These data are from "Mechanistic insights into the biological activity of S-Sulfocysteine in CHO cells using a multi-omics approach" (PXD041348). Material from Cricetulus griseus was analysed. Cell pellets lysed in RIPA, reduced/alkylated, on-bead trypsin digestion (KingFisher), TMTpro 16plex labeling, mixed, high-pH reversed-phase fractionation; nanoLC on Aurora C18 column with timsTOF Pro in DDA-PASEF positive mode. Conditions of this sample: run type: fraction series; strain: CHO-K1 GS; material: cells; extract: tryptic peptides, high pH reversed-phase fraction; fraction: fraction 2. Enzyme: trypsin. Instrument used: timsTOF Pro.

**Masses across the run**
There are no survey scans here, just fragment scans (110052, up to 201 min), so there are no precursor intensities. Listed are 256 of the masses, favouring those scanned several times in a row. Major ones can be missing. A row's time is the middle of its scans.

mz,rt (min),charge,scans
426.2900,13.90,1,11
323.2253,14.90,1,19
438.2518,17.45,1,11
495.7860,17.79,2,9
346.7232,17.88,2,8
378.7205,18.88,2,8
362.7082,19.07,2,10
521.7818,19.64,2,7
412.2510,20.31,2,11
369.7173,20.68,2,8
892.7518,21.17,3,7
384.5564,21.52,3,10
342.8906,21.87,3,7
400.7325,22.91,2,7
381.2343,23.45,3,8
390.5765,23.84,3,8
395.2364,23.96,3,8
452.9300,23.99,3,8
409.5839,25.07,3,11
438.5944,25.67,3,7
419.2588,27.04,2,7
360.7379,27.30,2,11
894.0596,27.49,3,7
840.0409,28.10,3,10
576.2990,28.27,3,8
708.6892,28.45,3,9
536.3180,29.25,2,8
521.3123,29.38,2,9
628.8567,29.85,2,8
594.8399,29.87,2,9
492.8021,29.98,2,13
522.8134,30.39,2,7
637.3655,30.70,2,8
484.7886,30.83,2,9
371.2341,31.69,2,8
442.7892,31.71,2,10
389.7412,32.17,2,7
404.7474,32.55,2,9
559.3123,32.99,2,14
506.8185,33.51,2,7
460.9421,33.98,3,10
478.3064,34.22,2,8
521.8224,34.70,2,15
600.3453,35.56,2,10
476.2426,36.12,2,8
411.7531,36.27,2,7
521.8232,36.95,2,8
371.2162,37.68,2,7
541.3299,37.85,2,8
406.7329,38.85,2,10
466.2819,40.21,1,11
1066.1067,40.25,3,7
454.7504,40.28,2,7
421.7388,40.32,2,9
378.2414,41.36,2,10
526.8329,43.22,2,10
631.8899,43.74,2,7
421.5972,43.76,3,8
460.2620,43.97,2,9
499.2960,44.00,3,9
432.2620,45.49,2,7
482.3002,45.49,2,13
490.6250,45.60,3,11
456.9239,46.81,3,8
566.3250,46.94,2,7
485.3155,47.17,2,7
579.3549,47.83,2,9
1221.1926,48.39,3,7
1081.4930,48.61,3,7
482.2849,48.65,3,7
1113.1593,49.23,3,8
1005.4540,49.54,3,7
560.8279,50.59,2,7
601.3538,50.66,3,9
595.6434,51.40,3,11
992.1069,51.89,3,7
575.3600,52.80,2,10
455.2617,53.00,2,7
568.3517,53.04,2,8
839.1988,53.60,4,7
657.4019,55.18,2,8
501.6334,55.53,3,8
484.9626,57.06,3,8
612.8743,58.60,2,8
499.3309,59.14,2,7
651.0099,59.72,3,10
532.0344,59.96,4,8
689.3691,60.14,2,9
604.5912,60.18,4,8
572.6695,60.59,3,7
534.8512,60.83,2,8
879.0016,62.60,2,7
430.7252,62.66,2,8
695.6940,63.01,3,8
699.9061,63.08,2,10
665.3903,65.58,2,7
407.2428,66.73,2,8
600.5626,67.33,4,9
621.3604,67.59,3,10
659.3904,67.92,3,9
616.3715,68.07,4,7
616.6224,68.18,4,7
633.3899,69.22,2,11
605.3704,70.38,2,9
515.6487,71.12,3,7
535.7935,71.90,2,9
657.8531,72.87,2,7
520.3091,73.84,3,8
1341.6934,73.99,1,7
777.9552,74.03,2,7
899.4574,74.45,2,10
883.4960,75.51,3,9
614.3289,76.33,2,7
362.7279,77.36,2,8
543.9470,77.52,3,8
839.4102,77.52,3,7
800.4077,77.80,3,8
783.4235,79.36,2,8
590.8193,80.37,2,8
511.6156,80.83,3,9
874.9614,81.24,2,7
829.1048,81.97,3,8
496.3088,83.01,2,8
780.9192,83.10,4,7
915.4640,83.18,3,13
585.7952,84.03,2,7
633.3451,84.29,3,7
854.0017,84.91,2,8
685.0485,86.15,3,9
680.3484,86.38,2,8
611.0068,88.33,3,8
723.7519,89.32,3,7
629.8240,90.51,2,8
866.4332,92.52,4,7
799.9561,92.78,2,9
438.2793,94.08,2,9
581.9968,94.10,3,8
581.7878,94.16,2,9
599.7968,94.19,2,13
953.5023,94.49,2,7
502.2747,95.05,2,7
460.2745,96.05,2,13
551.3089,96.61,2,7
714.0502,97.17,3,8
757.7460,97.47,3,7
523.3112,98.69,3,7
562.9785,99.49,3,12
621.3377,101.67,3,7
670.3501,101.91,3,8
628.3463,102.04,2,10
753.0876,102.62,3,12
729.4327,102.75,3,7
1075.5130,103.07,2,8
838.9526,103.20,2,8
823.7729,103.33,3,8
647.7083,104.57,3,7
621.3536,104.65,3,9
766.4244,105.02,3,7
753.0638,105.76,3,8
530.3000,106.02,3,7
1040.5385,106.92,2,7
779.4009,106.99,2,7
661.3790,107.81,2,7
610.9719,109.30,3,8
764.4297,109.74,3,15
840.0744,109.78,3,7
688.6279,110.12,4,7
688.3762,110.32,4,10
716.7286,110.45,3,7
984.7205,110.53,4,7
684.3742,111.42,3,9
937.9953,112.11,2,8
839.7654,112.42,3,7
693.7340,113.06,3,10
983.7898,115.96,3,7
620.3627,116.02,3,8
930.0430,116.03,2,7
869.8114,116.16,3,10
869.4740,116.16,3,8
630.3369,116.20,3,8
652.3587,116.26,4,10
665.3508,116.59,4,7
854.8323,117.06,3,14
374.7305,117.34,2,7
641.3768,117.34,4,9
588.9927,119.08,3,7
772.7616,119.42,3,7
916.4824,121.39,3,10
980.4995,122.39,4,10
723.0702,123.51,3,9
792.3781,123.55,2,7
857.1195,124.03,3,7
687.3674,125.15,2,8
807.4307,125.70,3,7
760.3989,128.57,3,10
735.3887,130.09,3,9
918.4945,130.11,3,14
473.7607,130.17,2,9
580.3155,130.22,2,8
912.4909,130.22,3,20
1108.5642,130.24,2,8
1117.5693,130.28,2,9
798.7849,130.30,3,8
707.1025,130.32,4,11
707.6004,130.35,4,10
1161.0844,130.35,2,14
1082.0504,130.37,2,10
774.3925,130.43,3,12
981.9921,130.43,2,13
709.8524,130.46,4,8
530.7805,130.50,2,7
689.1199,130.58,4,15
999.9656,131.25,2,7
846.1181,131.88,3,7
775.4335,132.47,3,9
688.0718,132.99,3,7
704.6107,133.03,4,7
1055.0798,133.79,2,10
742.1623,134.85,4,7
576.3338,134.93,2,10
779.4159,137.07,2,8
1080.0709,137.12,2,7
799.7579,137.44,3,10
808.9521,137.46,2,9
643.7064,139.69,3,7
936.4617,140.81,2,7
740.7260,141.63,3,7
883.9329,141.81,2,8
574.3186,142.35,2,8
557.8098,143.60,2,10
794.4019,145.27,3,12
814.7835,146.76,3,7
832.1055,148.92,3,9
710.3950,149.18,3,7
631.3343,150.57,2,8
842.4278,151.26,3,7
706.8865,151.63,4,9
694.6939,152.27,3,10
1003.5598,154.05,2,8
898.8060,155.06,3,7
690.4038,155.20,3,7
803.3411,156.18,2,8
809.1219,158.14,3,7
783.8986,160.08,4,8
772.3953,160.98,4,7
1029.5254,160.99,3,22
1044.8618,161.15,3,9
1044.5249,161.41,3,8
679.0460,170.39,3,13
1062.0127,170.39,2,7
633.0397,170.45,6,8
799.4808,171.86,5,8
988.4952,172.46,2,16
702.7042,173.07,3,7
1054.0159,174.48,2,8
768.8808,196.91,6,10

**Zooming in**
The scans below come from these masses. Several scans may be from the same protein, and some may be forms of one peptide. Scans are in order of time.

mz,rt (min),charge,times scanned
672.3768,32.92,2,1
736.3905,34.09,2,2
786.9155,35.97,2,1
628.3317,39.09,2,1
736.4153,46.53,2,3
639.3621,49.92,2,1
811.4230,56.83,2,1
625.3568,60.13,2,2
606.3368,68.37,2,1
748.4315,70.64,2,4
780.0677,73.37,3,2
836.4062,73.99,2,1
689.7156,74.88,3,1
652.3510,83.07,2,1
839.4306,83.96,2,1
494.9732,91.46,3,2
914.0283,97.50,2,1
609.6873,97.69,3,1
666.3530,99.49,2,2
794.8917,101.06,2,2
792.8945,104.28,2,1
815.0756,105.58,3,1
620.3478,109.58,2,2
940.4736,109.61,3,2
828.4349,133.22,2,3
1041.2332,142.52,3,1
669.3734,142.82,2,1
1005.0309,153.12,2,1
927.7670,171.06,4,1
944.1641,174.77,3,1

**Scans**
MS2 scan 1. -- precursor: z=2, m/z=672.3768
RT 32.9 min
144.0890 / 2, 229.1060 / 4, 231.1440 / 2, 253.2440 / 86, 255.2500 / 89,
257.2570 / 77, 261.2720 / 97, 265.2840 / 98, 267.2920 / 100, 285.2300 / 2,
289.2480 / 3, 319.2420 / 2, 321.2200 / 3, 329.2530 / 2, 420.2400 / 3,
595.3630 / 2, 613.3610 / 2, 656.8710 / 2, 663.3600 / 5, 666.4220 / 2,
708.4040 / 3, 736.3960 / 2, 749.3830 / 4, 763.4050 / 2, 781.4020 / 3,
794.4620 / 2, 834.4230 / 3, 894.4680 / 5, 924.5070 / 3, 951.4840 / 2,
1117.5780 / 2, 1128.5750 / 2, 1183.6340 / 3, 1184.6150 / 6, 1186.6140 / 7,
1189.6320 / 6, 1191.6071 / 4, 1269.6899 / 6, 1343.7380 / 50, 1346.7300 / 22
Proposed peptide: no peptide assigned

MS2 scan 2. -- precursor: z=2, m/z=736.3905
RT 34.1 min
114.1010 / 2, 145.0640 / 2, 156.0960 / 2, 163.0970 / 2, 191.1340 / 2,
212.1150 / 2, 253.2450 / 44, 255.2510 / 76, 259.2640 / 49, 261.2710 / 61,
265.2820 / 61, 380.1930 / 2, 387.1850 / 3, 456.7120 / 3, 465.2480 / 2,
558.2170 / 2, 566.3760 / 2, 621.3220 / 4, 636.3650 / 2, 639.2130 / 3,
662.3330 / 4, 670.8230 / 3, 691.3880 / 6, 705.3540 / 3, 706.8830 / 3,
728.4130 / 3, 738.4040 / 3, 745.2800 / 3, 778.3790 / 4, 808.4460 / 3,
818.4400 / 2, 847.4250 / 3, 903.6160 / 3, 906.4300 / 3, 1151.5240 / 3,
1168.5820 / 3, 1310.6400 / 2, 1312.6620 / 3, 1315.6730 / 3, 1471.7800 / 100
Proposed peptide: (tmtpro)-C(cam)AQNQDK(tmtpro), probability 90%
From: ATP synthase mitochondrial F1 complex assembly factor 1 (Atpaf1, G3GYU5)
Assignments:
808.4460 y4
465.2480 b1
778.3790 b4
906.4300 b5
1471.7800 p

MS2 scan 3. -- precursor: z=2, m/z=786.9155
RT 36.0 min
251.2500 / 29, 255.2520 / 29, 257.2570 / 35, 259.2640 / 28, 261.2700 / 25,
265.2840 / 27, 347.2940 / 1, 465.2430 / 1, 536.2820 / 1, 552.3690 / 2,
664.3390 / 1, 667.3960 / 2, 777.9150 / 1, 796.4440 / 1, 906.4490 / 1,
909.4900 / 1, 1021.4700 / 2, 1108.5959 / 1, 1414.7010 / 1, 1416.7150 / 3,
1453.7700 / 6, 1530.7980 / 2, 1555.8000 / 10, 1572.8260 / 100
Compared with scan 2, this peptide measures about 101.05 Da heavier. Recurring here: scan 2's b1 and b5. Moved by the same mass: that scan's y4 to 909.4900 (y5 here).
Proposed peptide: (tmtpro)-C(cam)AQNQDK(tmtpro)T, probability 90%
From: ATP synthase mitochondrial F1 complex assembly factor 1 (Atpaf1, G3GYU5)
Assignments:
552.3690 y2
667.3960 y3
909.4900 y5
1108.5959 y7
465.2430 b1
536.2820 b2
664.3390 b3
906.4490 b5
1021.4700 b6
1453.7700 b7
777.9150 p-18^2
1572.8260 p

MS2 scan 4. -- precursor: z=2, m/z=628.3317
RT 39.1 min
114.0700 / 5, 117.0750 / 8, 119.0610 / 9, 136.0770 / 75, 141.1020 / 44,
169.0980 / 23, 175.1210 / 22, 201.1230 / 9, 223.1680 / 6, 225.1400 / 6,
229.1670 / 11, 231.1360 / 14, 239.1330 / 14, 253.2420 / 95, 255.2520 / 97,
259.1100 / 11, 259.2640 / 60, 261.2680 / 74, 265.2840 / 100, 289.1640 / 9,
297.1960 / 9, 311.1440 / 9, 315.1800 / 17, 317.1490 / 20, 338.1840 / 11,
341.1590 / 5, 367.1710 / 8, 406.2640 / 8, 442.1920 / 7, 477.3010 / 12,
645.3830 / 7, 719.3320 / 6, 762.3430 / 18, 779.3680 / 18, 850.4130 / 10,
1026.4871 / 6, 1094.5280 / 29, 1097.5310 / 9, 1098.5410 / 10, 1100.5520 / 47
Proposed peptide: (tmtpro)-TAPAGSEYR, probability 99%
From: Pleiotropic regulator 1 (I79_005571, G3H5I9)
Assignments:
175.1210 y1
338.1840 y2
779.3680 y7
850.4130 y8
406.2640 b1
477.3010 b2
645.3830 b4
762.3430 y7-17
136.0770 imm. Y

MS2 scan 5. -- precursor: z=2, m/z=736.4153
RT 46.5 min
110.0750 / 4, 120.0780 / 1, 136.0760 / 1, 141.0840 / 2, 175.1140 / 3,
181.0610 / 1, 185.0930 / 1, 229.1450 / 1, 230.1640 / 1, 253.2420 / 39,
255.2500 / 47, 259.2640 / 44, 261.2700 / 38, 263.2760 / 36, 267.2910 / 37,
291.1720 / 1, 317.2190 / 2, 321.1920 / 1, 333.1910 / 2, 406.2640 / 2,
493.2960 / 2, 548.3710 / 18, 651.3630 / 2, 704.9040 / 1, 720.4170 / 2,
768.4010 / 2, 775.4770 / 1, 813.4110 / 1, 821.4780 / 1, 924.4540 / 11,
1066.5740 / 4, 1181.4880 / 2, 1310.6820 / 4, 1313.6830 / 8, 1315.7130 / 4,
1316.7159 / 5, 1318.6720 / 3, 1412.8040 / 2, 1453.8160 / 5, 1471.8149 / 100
Proposed peptide: (tmtpro)-TSGTTGDPK(tmtpro), probability 70%
From: Long-chain-fatty-acid--CoA ligase (Acsl5, A0A8C2MK35), if the peptide is right
Assignments:
548.3710 y2
720.4170 y4
821.4780 y5
1066.5740 y8
406.2640 b1
493.2960 b2
651.3630 b4
924.4540 b7

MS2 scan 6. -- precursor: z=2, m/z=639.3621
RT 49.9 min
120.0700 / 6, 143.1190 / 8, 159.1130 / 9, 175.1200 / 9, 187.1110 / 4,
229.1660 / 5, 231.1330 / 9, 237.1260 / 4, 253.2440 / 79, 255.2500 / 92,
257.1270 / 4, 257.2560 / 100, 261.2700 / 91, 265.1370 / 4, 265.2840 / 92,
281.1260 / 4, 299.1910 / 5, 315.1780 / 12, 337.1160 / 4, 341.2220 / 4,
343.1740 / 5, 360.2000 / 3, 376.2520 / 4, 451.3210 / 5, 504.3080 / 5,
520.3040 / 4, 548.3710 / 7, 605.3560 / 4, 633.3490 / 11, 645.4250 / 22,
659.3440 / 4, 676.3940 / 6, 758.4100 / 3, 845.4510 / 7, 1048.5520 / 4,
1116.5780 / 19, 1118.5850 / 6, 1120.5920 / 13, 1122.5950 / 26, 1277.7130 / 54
Proposed peptide: (tmtpro)-QSVGIEGGAR, probability 90%
From: Long-chain-fatty-acid--CoA ligase (Acsl5, A0A8C2MK35)
Assignments:
175.1200 y1
360.2000 y4
659.3440 y7
758.4100 y8
845.4510 y9
520.3040 b2
676.3940 b4
343.1740 y4-17
1277.7130 p

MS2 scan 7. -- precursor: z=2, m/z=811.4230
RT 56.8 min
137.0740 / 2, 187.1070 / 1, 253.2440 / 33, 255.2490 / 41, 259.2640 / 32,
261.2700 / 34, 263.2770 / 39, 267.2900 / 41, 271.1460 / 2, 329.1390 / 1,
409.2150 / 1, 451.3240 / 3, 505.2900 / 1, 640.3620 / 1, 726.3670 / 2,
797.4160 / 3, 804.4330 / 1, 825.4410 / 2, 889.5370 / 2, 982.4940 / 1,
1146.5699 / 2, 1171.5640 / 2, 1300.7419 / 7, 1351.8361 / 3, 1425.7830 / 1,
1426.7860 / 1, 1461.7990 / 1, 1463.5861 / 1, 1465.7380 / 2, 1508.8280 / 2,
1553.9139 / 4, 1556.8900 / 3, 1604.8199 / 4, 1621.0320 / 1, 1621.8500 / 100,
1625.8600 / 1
Proposed peptide: (tmtpro)-TAYGQAC(cam)DK(tmtpro), probability 60%
From: THO complex 5 (Thoc5, G3HP10), if the peptide is right
Assignments:
451.3240 y1
797.4160 y4
982.4940 y6
640.3620 b3
825.4410 b5
1621.8500 p

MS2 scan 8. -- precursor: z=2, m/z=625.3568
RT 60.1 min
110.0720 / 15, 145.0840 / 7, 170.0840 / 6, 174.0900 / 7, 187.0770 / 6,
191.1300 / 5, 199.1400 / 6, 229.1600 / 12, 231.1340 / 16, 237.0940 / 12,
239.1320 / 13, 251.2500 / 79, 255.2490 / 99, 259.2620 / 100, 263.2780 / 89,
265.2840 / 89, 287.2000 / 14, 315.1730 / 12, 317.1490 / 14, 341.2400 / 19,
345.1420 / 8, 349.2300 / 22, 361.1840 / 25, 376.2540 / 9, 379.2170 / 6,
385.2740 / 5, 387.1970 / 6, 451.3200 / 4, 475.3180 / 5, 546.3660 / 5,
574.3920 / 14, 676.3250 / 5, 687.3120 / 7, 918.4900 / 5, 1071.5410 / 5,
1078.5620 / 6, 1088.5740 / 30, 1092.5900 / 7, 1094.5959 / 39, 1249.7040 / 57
Proposed peptide: (tmtpro)-AVVVTDGER, probability 90%
From: Malic enzyme (A0A8C2QNI5)
Assignments:
361.1840 y3
676.3250 y6
376.2540 b1
475.3180 b2
574.3920 b3
1249.7040 p

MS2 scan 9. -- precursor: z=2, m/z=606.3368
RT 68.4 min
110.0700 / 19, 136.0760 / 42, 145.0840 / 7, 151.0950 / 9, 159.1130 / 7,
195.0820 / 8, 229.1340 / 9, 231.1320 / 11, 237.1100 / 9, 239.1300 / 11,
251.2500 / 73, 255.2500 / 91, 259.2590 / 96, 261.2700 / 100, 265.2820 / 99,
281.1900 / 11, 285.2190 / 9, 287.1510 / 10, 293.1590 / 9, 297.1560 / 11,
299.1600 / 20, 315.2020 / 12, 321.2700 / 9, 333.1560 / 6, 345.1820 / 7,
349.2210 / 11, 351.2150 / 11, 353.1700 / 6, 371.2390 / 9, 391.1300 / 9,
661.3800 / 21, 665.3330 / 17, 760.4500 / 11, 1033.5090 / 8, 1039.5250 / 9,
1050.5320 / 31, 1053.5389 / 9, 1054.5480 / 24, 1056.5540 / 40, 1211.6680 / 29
Proposed peptide: (tmtpro)-IENVYNR, probability 90%
From: Long-chain-fatty-acid--CoA ligase (Acsl5, A0A8C2MK35)
Assignments:
665.3330 y5
661.3800 b3
760.4500 b4
1211.6680 p
136.0760 imm. Y

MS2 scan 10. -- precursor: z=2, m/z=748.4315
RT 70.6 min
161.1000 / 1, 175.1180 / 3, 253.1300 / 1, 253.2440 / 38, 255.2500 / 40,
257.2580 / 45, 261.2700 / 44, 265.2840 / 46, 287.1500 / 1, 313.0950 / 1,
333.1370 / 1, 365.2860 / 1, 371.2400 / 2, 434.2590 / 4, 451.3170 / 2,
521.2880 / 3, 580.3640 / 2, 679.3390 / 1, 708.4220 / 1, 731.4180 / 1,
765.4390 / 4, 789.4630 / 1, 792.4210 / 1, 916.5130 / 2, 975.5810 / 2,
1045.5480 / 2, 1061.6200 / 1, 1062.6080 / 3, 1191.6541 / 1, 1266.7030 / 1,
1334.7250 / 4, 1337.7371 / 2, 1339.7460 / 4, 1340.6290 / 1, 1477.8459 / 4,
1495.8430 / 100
Proposed peptide: (tmtpro)-ESPLGQEK(tmtpro), probability 90%
From: Cyclin-H (Ccnh, G3HPP8)
Assignments:
451.3170 y1
580.3640 y2
708.4220 y3
765.4390 y4
975.5810 y6
1062.6080 y7
434.2590 b1
521.2880 b2
731.4180 b4
916.5130 b6
1045.5480 b7

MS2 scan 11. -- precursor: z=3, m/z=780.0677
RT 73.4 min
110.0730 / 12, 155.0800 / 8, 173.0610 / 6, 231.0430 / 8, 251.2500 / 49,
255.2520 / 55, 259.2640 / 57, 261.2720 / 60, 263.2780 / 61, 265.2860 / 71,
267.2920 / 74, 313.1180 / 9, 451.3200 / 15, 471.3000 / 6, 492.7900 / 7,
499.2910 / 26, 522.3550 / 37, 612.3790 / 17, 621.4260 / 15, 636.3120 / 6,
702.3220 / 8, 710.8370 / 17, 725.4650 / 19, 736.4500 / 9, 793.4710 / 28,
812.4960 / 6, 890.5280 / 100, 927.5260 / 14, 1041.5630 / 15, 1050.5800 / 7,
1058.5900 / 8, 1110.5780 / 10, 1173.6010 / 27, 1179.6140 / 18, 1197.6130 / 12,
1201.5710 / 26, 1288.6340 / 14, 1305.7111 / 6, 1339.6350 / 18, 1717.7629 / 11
Proposed peptide: (tmtpro)-GHIISDGGC(cam)SC(cam)PGDVAK(tmtpro), probability 99%
From: GMP reductase (Gmpr2, G3HDD3)
Assignments:
451.3200 y1
522.3550 y2
621.4260 y3
736.4500 y4
793.4710 y5
890.5280 y6
499.2910 b2
612.3790 b3
725.4650 b4
812.4960 b5
927.5260 b6
1041.5630 b8
1288.6340 b10
1717.7629 b14
471.3000 a2
110.0730 imm. H

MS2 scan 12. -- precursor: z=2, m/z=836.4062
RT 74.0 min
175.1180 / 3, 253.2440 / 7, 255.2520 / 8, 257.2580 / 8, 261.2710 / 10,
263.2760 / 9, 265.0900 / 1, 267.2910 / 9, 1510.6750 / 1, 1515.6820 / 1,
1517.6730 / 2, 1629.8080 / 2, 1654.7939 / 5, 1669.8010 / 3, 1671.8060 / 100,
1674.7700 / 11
Proposed peptide: (tmtpro)-GSFEELC(cam)QNQR, probability 60%
From: Long-chain-fatty-acid--CoA ligase (Acsl5, A0A8C2MK35), if the peptide is right
Assignments:
175.1180 y1
1671.8060 p

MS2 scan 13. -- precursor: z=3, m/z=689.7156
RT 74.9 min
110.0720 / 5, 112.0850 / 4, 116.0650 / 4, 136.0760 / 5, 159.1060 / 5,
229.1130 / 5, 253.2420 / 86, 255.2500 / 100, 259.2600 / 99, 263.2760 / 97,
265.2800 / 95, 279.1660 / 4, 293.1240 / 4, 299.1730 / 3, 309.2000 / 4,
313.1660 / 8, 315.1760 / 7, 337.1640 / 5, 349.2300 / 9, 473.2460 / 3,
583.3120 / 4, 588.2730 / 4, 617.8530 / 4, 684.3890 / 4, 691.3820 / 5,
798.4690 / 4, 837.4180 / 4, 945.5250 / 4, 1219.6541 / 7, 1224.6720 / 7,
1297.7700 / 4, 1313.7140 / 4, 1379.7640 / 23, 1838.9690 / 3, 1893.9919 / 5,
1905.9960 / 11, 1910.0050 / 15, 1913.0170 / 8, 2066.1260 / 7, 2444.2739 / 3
Proposed peptide: (tmtpro)-NIALDK(tmtpro)TDDSNPR, probability 60%
From: WD repeat-containing protein 70 (Wdr70, G3HJV7), if the peptide is right
Assignments:
473.2460 y4
588.2730 y5

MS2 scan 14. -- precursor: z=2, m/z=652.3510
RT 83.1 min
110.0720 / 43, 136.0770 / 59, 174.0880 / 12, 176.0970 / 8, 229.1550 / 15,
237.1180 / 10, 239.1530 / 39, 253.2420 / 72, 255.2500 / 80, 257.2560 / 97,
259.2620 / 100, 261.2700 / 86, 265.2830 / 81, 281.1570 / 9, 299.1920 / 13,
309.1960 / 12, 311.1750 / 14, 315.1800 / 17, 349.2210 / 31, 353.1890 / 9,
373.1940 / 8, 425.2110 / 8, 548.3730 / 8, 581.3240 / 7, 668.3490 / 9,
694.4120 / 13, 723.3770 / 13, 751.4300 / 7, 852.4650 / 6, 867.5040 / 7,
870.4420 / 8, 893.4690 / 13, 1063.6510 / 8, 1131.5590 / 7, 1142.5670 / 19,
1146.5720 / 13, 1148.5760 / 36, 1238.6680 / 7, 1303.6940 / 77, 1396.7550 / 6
Proposed peptide: (tmtpro)-EFLGTYNR, probability 90%
From: Mitochondrial import inner membrane translocase subunit (Timm9, G3IMX4)
Assignments:
723.3770 y6
870.4420 y7
581.3240 b2
694.4120 b3
751.4300 b4
852.4650 b5
353.1890 y6-18^2
1303.6940 p
136.0770 imm. Y

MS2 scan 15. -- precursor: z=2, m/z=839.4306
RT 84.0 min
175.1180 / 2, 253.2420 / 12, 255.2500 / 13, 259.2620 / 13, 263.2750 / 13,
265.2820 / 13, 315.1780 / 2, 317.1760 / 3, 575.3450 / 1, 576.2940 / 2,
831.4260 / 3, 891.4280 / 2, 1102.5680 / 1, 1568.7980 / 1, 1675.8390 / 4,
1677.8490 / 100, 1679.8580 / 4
Proposed peptide: (tmtpro)-QAAPDSLDTWNR, probability 90%
From: Protein prune homolog 2 (LOC100767704, A0A9J7JK96)
Assignments:
175.1180 y1
891.4280 y7
575.3450 b3
1102.5680 b8
1677.8490 p

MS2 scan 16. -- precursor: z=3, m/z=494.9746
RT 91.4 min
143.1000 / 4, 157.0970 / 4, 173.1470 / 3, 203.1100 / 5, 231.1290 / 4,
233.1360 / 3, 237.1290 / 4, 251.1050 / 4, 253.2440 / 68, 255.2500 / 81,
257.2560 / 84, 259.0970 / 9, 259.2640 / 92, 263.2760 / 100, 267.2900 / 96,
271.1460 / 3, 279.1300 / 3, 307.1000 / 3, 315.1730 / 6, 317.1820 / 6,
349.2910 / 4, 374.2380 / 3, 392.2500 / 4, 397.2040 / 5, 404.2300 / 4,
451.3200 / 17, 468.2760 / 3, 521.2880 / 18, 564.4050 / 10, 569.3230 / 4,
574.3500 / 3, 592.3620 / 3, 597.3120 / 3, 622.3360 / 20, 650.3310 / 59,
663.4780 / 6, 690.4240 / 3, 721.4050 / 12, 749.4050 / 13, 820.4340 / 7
Proposed peptide: (tmtpro)-SEEVAVLK(tmtpro), probability 99%
From: Cyclin-H (Ccnh, G3HPP8)
Assignments:
451.3200 y1
564.4050 y2
663.4780 y3
392.2500 b1
521.2880 b2
650.3310 b3
749.4050 b4
820.4340 b5
622.3360 a3
721.4050 a4

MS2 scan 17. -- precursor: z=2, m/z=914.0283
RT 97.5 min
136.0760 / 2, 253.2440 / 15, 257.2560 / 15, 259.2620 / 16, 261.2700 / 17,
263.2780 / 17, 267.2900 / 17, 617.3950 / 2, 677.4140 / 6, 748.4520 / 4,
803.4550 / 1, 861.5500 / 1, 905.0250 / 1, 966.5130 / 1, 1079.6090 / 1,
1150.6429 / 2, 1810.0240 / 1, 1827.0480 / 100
Proposed peptide: (tmtpro)-LAQGEYIAPEK(tmtpro), probability 90%
From: Long-chain-fatty-acid--CoA ligase (Acsl5, A0A8C2MK35)
Assignments:
677.4140 y3
748.4520 y4
861.5500 y5
617.3950 b3
803.4550 b5
966.5130 b6
1079.6090 b7
1150.6429 b8
905.0250 p-18^2
1827.0480 p
136.0760 imm. Y

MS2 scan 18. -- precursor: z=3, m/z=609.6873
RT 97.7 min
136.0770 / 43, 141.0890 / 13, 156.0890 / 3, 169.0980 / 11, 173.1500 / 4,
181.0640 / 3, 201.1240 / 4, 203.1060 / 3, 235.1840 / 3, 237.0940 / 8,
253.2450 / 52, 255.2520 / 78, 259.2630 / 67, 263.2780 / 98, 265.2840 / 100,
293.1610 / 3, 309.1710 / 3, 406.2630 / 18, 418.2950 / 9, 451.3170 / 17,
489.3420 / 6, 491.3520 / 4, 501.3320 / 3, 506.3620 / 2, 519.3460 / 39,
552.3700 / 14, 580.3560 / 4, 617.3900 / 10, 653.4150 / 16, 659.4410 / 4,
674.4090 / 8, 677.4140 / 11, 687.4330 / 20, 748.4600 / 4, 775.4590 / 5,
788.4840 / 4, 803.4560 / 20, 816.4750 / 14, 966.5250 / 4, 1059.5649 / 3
Same neutral mass as scan 17, in a different charge state and at about the same time. The peaks in common include that scan's b3, b5, b6, y3 and y4.
Proposed peptide: (tmtpro)-LAQGEYIAPEK(tmtpro), probability 99%
From: Long-chain-fatty-acid--CoA ligase (Acsl5, A0A8C2MK35)
Assignments:
451.3170 y1
580.3560 y2
677.4140 y3
748.4600 y4
418.2950 b1
489.3420 b2
617.3900 b3
674.4090 b4
803.4560 b5
966.5250 b6
775.4590 a5
136.0770 imm. Y

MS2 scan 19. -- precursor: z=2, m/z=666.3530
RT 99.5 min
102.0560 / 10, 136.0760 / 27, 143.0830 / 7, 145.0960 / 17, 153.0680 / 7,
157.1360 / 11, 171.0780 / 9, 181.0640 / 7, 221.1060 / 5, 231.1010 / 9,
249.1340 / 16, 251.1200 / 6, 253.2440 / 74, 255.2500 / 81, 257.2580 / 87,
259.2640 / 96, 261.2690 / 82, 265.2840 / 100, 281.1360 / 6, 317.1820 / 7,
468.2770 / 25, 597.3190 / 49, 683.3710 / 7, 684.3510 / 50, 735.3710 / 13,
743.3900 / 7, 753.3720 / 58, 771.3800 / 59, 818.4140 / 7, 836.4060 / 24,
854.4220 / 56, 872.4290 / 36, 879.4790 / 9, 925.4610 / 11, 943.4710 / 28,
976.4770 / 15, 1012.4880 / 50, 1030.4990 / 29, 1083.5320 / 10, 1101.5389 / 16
Proposed peptide: (tmtpro)-YESSTASALV, probability 99%
From: Small ribosomal subunit protein uS15 (RPS13, Q9WVH0)
Assignments:
468.2770 b1
597.3190 b2
684.3510 b3
771.3800 b4
872.4290 b5
943.4710 b6
1030.4990 b7
1101.5389 b8
753.3720 b4-18
854.4220 b5-18
925.4610 b6-18
1012.4880 b7-18
1083.5320 b8-18
743.3900 a4
102.0560 imm. E
136.0760 imm. Y

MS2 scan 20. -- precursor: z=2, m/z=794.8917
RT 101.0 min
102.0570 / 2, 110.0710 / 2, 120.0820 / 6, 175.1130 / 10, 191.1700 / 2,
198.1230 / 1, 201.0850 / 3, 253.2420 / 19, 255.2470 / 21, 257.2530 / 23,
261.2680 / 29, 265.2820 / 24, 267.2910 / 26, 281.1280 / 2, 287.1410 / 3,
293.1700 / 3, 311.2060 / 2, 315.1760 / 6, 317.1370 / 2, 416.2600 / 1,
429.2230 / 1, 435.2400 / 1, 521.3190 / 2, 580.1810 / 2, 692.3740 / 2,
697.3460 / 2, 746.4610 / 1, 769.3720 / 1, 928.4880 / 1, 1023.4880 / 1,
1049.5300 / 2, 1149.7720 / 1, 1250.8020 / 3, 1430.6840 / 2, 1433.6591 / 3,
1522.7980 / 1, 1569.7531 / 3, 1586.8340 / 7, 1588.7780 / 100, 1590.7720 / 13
Proposed peptide: (tmtpro)-TC(cam)MAEFEQLR, probability 90%
From: Telomere length regulation protein TEL2 homolog (Telo2, A0A9J7GCU1)
Assignments:
416.2600 y3
692.3740 y5
1023.4880 y8
697.3460 b3
1588.7780 p
120.0820 imm. F

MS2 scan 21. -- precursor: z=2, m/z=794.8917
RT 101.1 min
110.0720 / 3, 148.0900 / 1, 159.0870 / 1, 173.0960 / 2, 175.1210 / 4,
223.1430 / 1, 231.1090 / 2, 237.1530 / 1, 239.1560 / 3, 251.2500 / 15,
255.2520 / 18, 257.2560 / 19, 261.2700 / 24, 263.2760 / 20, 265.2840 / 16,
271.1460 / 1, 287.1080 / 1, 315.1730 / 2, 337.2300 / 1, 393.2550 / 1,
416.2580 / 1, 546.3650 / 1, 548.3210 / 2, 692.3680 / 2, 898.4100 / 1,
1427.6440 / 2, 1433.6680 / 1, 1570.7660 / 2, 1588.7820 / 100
Proposed peptide: (tmtpro)-TC(cam)MAEFEQLR, probability 90%
From: Telomere length regulation protein TEL2 homolog (Telo2, A0A9J7GCU1)
Assignments:
175.1210 y1
416.2580 y3
692.3680 y5
1588.7820 p

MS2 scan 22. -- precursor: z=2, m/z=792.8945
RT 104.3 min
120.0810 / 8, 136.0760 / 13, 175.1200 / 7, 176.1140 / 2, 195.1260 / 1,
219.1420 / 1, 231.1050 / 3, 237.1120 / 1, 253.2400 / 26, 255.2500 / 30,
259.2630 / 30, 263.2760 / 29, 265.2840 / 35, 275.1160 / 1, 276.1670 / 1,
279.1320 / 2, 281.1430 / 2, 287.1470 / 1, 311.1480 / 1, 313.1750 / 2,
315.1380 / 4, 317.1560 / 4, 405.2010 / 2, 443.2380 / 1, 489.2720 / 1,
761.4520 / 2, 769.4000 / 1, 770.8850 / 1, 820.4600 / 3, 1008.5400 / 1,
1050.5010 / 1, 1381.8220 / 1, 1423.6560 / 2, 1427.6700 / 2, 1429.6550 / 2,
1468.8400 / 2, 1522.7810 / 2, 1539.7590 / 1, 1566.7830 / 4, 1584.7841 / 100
Proposed peptide: (tmtpro)-TEFSYFTETR, probability 90%
From: Protein prune homolog 2 (LOC100767704, A0A9J7JK96)
Assignments:
175.1200 y1
276.1670 y2
1050.5010 y8
769.4000 b4
1584.7841 p
120.0810 imm. F
136.0760 imm. Y

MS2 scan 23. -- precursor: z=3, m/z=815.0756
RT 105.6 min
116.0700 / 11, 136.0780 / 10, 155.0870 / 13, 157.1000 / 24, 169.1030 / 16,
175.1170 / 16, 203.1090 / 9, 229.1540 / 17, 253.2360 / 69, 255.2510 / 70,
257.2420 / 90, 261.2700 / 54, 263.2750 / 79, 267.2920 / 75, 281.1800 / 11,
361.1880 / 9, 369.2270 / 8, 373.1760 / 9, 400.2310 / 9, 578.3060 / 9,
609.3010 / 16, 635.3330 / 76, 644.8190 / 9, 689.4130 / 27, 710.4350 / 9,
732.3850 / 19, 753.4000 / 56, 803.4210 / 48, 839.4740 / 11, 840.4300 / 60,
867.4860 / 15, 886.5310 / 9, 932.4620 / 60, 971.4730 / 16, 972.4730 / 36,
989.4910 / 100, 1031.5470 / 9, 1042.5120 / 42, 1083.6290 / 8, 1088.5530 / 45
Proposed peptide: (tmtpro)-DTGGPAEGVEALAMSPQQPQR, probability 99%
From: Protein prune homolog 2 (LOC100767704, A0A9J7JK96)
Assignments:
175.1170 y1
400.2310 y3
753.4000 y6
840.4300 y7
971.4730 y8
1042.5120 y9
578.3060 b3
635.3330 b4
732.3850 b5
803.4210 b6
932.4620 b7
989.4910 b8
1088.5530 b9

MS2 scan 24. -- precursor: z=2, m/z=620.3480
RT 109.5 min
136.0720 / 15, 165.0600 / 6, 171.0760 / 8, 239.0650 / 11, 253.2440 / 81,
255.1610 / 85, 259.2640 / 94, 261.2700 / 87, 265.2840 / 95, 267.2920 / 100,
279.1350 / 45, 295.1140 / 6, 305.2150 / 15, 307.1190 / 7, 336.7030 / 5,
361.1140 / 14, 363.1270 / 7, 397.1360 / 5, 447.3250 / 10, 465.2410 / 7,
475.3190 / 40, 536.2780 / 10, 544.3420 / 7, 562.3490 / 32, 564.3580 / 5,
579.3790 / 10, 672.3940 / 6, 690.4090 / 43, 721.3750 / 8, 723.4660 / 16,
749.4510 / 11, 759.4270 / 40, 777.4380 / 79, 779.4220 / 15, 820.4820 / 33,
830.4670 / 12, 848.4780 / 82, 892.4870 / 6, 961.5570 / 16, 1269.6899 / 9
Proposed peptide: (tmtpro)-GLSQSALPY, probability 99%
From: Small ribosomal subunit protein uS15 (RPS13, Q9WVH0)
Assignments:
279.1350 y2
475.3190 b2
562.3490 b3
690.4090 b4
777.4380 b5
848.4780 b6
961.5570 b7
544.3420 b3-18
672.3940 b4-18
759.4270 b5-18
830.4670 b6-18
447.3250 a2
749.4510 a5
820.4820 a6
305.2150 tag ion

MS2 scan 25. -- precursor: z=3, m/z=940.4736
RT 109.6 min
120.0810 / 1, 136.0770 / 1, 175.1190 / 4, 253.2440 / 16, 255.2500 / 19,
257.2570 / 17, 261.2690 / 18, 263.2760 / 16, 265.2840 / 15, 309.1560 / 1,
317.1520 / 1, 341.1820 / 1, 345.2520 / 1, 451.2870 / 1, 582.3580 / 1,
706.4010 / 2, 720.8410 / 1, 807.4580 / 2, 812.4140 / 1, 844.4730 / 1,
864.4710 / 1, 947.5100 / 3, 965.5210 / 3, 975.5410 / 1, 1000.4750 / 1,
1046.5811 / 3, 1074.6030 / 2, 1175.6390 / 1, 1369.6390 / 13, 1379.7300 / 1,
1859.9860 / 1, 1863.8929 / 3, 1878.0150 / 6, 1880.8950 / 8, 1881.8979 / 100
Proposed peptide: (tmtpro)-VSGSATGTVSDLAPGQSGMDDMK(tmtpro), probability 90%
From: Pre-mRNA-splicing factor SYF1 (Xab2, G3HWW6)
Assignments:
582.3580 y2
812.4140 y4
1000.4750 y6
1369.6390 y10
720.8410 y11^2
706.4010 b5
807.4580 b6
864.4710 b7
965.5210 b8
1379.7300 b12
947.5100 b8-18
1046.5811 b9-18

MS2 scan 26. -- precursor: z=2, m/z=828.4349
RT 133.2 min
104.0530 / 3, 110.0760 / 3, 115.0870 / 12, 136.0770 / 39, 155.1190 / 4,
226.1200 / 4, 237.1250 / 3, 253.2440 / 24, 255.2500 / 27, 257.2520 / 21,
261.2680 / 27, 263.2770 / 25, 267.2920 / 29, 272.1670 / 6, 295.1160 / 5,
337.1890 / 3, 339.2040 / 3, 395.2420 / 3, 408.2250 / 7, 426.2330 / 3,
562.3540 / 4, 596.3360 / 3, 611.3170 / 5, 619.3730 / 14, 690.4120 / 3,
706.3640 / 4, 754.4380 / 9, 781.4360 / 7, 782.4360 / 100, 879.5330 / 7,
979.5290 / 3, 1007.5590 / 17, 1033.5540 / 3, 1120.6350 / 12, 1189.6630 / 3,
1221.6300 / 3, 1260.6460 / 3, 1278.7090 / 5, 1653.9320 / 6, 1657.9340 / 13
Proposed peptide: (tmtpro)-TGVGYPQLSAVME, probability 99%
From: GMP reductase (Gmpr2, G3HDD3)
Assignments:
562.3540 b3
619.3730 b4
782.4360 b5
1007.5590 b7
1120.6350 b8
1278.7090 b10
1189.6630 b9-18
226.1200 int(PQ)
339.2040 int(PQL)
426.2330 int(PQLS)
104.0530 imm. M
136.0770 imm. Y

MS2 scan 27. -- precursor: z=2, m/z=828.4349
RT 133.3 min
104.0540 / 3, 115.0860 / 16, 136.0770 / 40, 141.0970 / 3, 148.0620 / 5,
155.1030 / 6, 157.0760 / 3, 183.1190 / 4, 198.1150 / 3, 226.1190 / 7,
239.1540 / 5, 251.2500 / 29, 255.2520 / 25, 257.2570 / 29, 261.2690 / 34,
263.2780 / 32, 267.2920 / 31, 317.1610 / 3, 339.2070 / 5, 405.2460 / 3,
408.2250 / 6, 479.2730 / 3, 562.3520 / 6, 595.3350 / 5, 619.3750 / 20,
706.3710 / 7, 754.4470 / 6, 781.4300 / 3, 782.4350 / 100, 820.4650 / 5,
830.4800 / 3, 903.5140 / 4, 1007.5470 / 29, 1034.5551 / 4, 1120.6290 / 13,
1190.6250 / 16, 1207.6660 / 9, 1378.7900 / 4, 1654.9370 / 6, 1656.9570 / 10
Same precursor as scan 26 and at about the same time. The peaks in common include scan 26's b3, b4, b5, b7 and b8.
Proposed peptide: (tmtpro)-TGVGYPQLSAVME, probability 99%
From: GMP reductase (Gmpr2, G3HDD3)
Assignments:
148.0620 y1
562.3520 b3
619.3750 b4
782.4350 b5
1007.5470 b7
1120.6290 b8
1207.6660 b9
1190.6250 b9-17
754.4470 a5
226.1190 int(PQ)
104.0540 imm. M
136.0770 imm. Y

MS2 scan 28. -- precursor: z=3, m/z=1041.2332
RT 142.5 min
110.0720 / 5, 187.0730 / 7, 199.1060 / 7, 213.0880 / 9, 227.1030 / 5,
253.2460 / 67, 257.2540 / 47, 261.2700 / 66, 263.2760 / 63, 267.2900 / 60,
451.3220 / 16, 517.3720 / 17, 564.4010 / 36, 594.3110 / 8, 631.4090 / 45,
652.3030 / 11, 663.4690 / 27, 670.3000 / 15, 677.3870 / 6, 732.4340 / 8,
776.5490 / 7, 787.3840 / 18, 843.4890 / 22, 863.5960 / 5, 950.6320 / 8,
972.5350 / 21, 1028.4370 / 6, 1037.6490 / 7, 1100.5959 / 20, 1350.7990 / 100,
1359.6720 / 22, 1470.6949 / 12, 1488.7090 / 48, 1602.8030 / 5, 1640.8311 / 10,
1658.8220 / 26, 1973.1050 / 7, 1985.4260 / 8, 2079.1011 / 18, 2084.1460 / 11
Proposed peptide: (tmtpro)-VINPDEQSDGELGLPESSSSLVLK(tmtpro), probability 99%
From: Protein prune homolog 2 (LOC100767704, A0A9J7JK96)
Assignments:
451.3220 y1
564.4010 y2
663.4690 y3
776.5490 y4
863.5960 y5
950.6320 y6
1037.6490 y7
1350.7990 y10
732.4340 y11^2
517.3720 b2
631.4090 b3
843.4890 b5
972.5350 b6
1100.5959 b7
1359.6720 b10
1488.7090 b11
1658.8220 b13
1470.6949 b11-18
1640.8311 b13-18
187.0730 int(GE)
199.1060 int(PE-28)
213.0880 int(PD)
227.1030 int(PE)

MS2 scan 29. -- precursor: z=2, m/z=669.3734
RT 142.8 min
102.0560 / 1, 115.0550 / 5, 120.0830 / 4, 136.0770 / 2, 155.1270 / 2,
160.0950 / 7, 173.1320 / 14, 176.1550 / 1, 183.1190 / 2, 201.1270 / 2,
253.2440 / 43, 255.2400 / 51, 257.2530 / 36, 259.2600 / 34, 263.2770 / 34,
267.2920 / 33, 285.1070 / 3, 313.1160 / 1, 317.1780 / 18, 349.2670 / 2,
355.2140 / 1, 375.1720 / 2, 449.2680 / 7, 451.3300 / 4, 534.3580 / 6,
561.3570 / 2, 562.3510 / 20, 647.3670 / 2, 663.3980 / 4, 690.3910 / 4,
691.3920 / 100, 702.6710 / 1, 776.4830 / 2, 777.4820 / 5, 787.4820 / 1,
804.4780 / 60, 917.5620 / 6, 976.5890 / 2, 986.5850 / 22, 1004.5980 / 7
Proposed peptide: (tmtpro)-SGIEILSLSD, probability 98%
From: Long-chain-fatty-acid--CoA ligase (Acsl5, A0A8C2MK35)
Assignments:
647.3670 y6
449.2680 b2
562.3510 b3
691.3920 b4
804.4780 b5
917.5620 b6
1004.5980 b7
986.5850 b7-18
534.3580 a3
663.3980 a4
776.4830 a5
102.0560 imm. E

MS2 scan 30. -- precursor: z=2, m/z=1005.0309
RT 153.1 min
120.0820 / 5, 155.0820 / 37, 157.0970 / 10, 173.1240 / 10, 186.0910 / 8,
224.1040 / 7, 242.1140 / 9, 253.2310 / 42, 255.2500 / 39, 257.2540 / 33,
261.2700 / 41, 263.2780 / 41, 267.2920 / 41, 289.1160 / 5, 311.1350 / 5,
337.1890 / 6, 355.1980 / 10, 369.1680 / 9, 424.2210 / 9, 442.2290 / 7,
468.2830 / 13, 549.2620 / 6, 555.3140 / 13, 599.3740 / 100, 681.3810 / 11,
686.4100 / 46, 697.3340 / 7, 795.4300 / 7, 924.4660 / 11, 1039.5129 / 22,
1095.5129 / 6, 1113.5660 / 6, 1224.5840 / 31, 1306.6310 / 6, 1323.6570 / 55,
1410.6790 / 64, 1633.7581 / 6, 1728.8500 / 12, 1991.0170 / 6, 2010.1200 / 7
Proposed peptide: (tmtpro)-ASFANEDGQVSPGSLLL, probability 90%
From: Electrogenic aspartate/glutamate antiporter SLC25A13, mitochondrial (Slc25a13, A0A9J7F2J3)
Assignments:
599.3740 y6
686.4100 y7
681.3810 b4
795.4300 b5
924.4660 b6
1039.5129 b7
1224.5840 b9
1323.6570 b10
1410.6790 b11
1306.6310 b10-17
1633.7581 b14-18
155.0820 int(PG)
224.1040 int(SPG-18)
242.1140 int(SPG)
355.1980 int(PGSL)
468.2830 int(PGSLL)
120.0820 imm. F

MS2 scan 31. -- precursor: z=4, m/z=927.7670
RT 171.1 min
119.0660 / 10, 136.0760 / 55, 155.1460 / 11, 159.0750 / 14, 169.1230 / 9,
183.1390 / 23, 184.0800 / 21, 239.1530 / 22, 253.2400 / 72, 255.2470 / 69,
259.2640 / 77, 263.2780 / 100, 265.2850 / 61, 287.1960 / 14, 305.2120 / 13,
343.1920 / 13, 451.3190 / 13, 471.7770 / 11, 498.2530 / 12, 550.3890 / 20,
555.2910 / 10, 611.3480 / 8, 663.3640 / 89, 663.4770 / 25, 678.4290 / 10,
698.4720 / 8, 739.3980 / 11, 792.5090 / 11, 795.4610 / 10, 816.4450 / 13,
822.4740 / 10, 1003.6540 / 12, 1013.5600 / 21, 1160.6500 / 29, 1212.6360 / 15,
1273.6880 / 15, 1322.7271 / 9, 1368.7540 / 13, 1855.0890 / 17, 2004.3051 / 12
Proposed peptide: (tmtpro)-DGSVPLSAEILAGGC(cam)AGGSQVIFTNPLEIVK(tmtpro), probability 60%
From: Electrogenic aspartate/glutamate antiporter SLC25A13, mitochondrial (Slc25a13, A0A9J7F2J3), if the peptide is right
Assignments:
451.3190 y1
550.3890 y2
663.4770 y3
792.5090 y4
663.3640 b4
1273.6880 b10
1013.5600 b8-18
1368.7540 b11-18
498.2530 int(PLSAE)
305.2120 tag ion

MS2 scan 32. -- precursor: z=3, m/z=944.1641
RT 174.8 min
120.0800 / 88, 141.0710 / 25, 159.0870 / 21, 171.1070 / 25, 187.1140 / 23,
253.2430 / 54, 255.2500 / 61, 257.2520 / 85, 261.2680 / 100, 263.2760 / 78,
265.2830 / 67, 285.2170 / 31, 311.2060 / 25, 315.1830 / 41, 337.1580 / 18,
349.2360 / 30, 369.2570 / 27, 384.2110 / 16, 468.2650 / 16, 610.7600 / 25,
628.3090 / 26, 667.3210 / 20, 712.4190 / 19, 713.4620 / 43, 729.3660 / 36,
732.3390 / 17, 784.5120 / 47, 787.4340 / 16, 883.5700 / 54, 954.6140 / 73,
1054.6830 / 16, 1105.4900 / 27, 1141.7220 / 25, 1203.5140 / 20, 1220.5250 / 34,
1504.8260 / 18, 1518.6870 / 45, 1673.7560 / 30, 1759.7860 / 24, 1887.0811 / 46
Proposed peptide: (tmtpro)-YC(cam)TFNDDIQGTASVAVAGLLAALR, probability 90%
From: Malic enzyme (A0A8C2QNI5)
Assignments:
713.4620 y7
784.5120 y8
883.5700 y9
954.6140 y10
628.3090 b2
729.3660 b3
1105.4900 b6
1220.5250 b7
1518.6870 b10
1203.5140 b7-17
1673.7560 b12-17
1759.7860 b13-18
120.0800 imm. F

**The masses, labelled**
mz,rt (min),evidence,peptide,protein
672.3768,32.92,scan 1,unknown,-
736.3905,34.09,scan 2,(tmtpro)-C(cam)AQNQDK(tmtpro),Atpaf1
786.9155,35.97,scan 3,(tmtpro)-C(cam)AQNQDK(tmtpro)T,Atpaf1
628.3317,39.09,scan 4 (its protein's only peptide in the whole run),(tmtpro)-TAPAGSEYR,Pleiotropic regulator 1 (G3H5I9) (rests on one peptide)
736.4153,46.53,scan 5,(tmtpro)-TSGTTGDPK(tmtpro) (uncertain),"Acsl5, if the peptide is right"
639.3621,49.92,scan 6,(tmtpro)-QSVGIEGGAR,Acsl5
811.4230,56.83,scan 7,(tmtpro)-TAYGQAC(cam)DK(tmtpro) (uncertain),"Thoc5, if the peptide is right"
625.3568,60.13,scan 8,(tmtpro)-AVVVTDGER,Malic enzyme (A0A8C2QNI5)
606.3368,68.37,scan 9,(tmtpro)-IENVYNR,Acsl5
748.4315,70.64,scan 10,(tmtpro)-ESPLGQEK(tmtpro),Ccnh
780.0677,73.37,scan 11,(tmtpro)-GHIISDGGC(cam)SC(cam)PGDVAK(tmtpro),Gmpr2
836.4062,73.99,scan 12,(tmtpro)-GSFEELC(cam)QNQR (uncertain),"Acsl5, if the peptide is right"
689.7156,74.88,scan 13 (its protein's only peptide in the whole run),(tmtpro)-NIALDK(tmtpro)TDDSNPR (uncertain),"Wdr70, if the peptide is right (rests on one peptide)"
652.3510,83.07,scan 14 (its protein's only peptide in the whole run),(tmtpro)-EFLGTYNR,Timm9 (rests on one peptide)
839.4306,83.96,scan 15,(tmtpro)-QAAPDSLDTWNR,Protein prune homolog 2 (A0A9J7JK96)
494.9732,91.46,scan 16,(tmtpro)-SEEVAVLK(tmtpro),Ccnh
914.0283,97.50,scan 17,(tmtpro)-LAQGEYIAPEK(tmtpro),Acsl5
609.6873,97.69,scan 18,(tmtpro)-LAQGEYIAPEK(tmtpro),Acsl5
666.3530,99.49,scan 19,(tmtpro)-YESSTASALV,RPS13
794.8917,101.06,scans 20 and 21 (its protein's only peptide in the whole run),(tmtpro)-TC(cam)MAEFEQLR,Telo2 (rests on one peptide)
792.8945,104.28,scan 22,(tmtpro)-TEFSYFTETR,Protein prune homolog 2 (A0A9J7JK96)
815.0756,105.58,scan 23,(tmtpro)-DTGGPAEGVEALAMSPQQPQR,Protein prune homolog 2 (A0A9J7JK96)
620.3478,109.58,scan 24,(tmtpro)-GLSQSALPY,RPS13
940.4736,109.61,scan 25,(tmtpro)-VSGSATGTVSDLAPGQSGMDDMK(tmtpro),Xab2
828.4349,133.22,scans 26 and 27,(tmtpro)-TGVGYPQLSAVME,Gmpr2
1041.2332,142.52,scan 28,(tmtpro)-VINPDEQSDGELGLPESSSSLVLK(tmtpro),Protein prune homolog 2 (A0A9J7JK96)
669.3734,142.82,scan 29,(tmtpro)-SGIEILSLSD,Acsl5
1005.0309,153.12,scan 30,(tmtpro)-ASFANEDGQVSPGSLLL,Slc25a13
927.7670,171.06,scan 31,(tmtpro)-DGSVPLSAEILAGGC(cam)AGGSQVIFTNPLEIVK(tmtpro) (uncertain),"Slc25a13, if the peptide is right"
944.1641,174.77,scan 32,(tmtpro)-YC(cam)TFNDDIQGTASVAVAGLLAALR,Malic enzyme (A0A8C2QNI5)

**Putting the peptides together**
- Scans 2 and 3: 2 peptides of ATP synthase mitochondrial F1 complex assembly factor 1 (Atpaf1, G3GYU5). These scans cover residues 341-348 of its 348 residues.
- Scans 6, 9, 17, 18 and 29: 4 peptides of Long-chain-fatty-acid--CoA ligase (Acsl5, A0A8C2MK35). These scans cover residues 47-56, 226-235 and 547-564 of its 683 residues. Scans 5 and 12 may belong here too.
- Scans 8 and 32: 2 peptides of Malic enzyme (A0A8C2QNI5). These scans cover residues 147-155 and 263-286 of its 578 residues.
- Scans 10 and 16: 2 peptides of Cyclin-H (Ccnh, G3HPP8). These scans cover residues 131-138 and 267-274 of its 323 residues.
- Scans 11, 26 and 27: 2 peptides of GMP reductase (Gmpr2, G3HDD3). These scans cover residues 192-204 and 214-230 of its 348 residues.
- Scans 15, 22, 23 and 28: 4 peptides of Protein prune homolog 2 (LOC100767704, A0A9J7JK96). These scans cover residues 64-73, 127-150, 997-1017 and 1103-1114 of its 3083 residues.
- Scans 19 and 24: 2 peptides of Small ribosomal subunit protein uS15 (RPS13, Q9WVH0). These scans cover residues 10-18 and 141-150 of its 151 residues.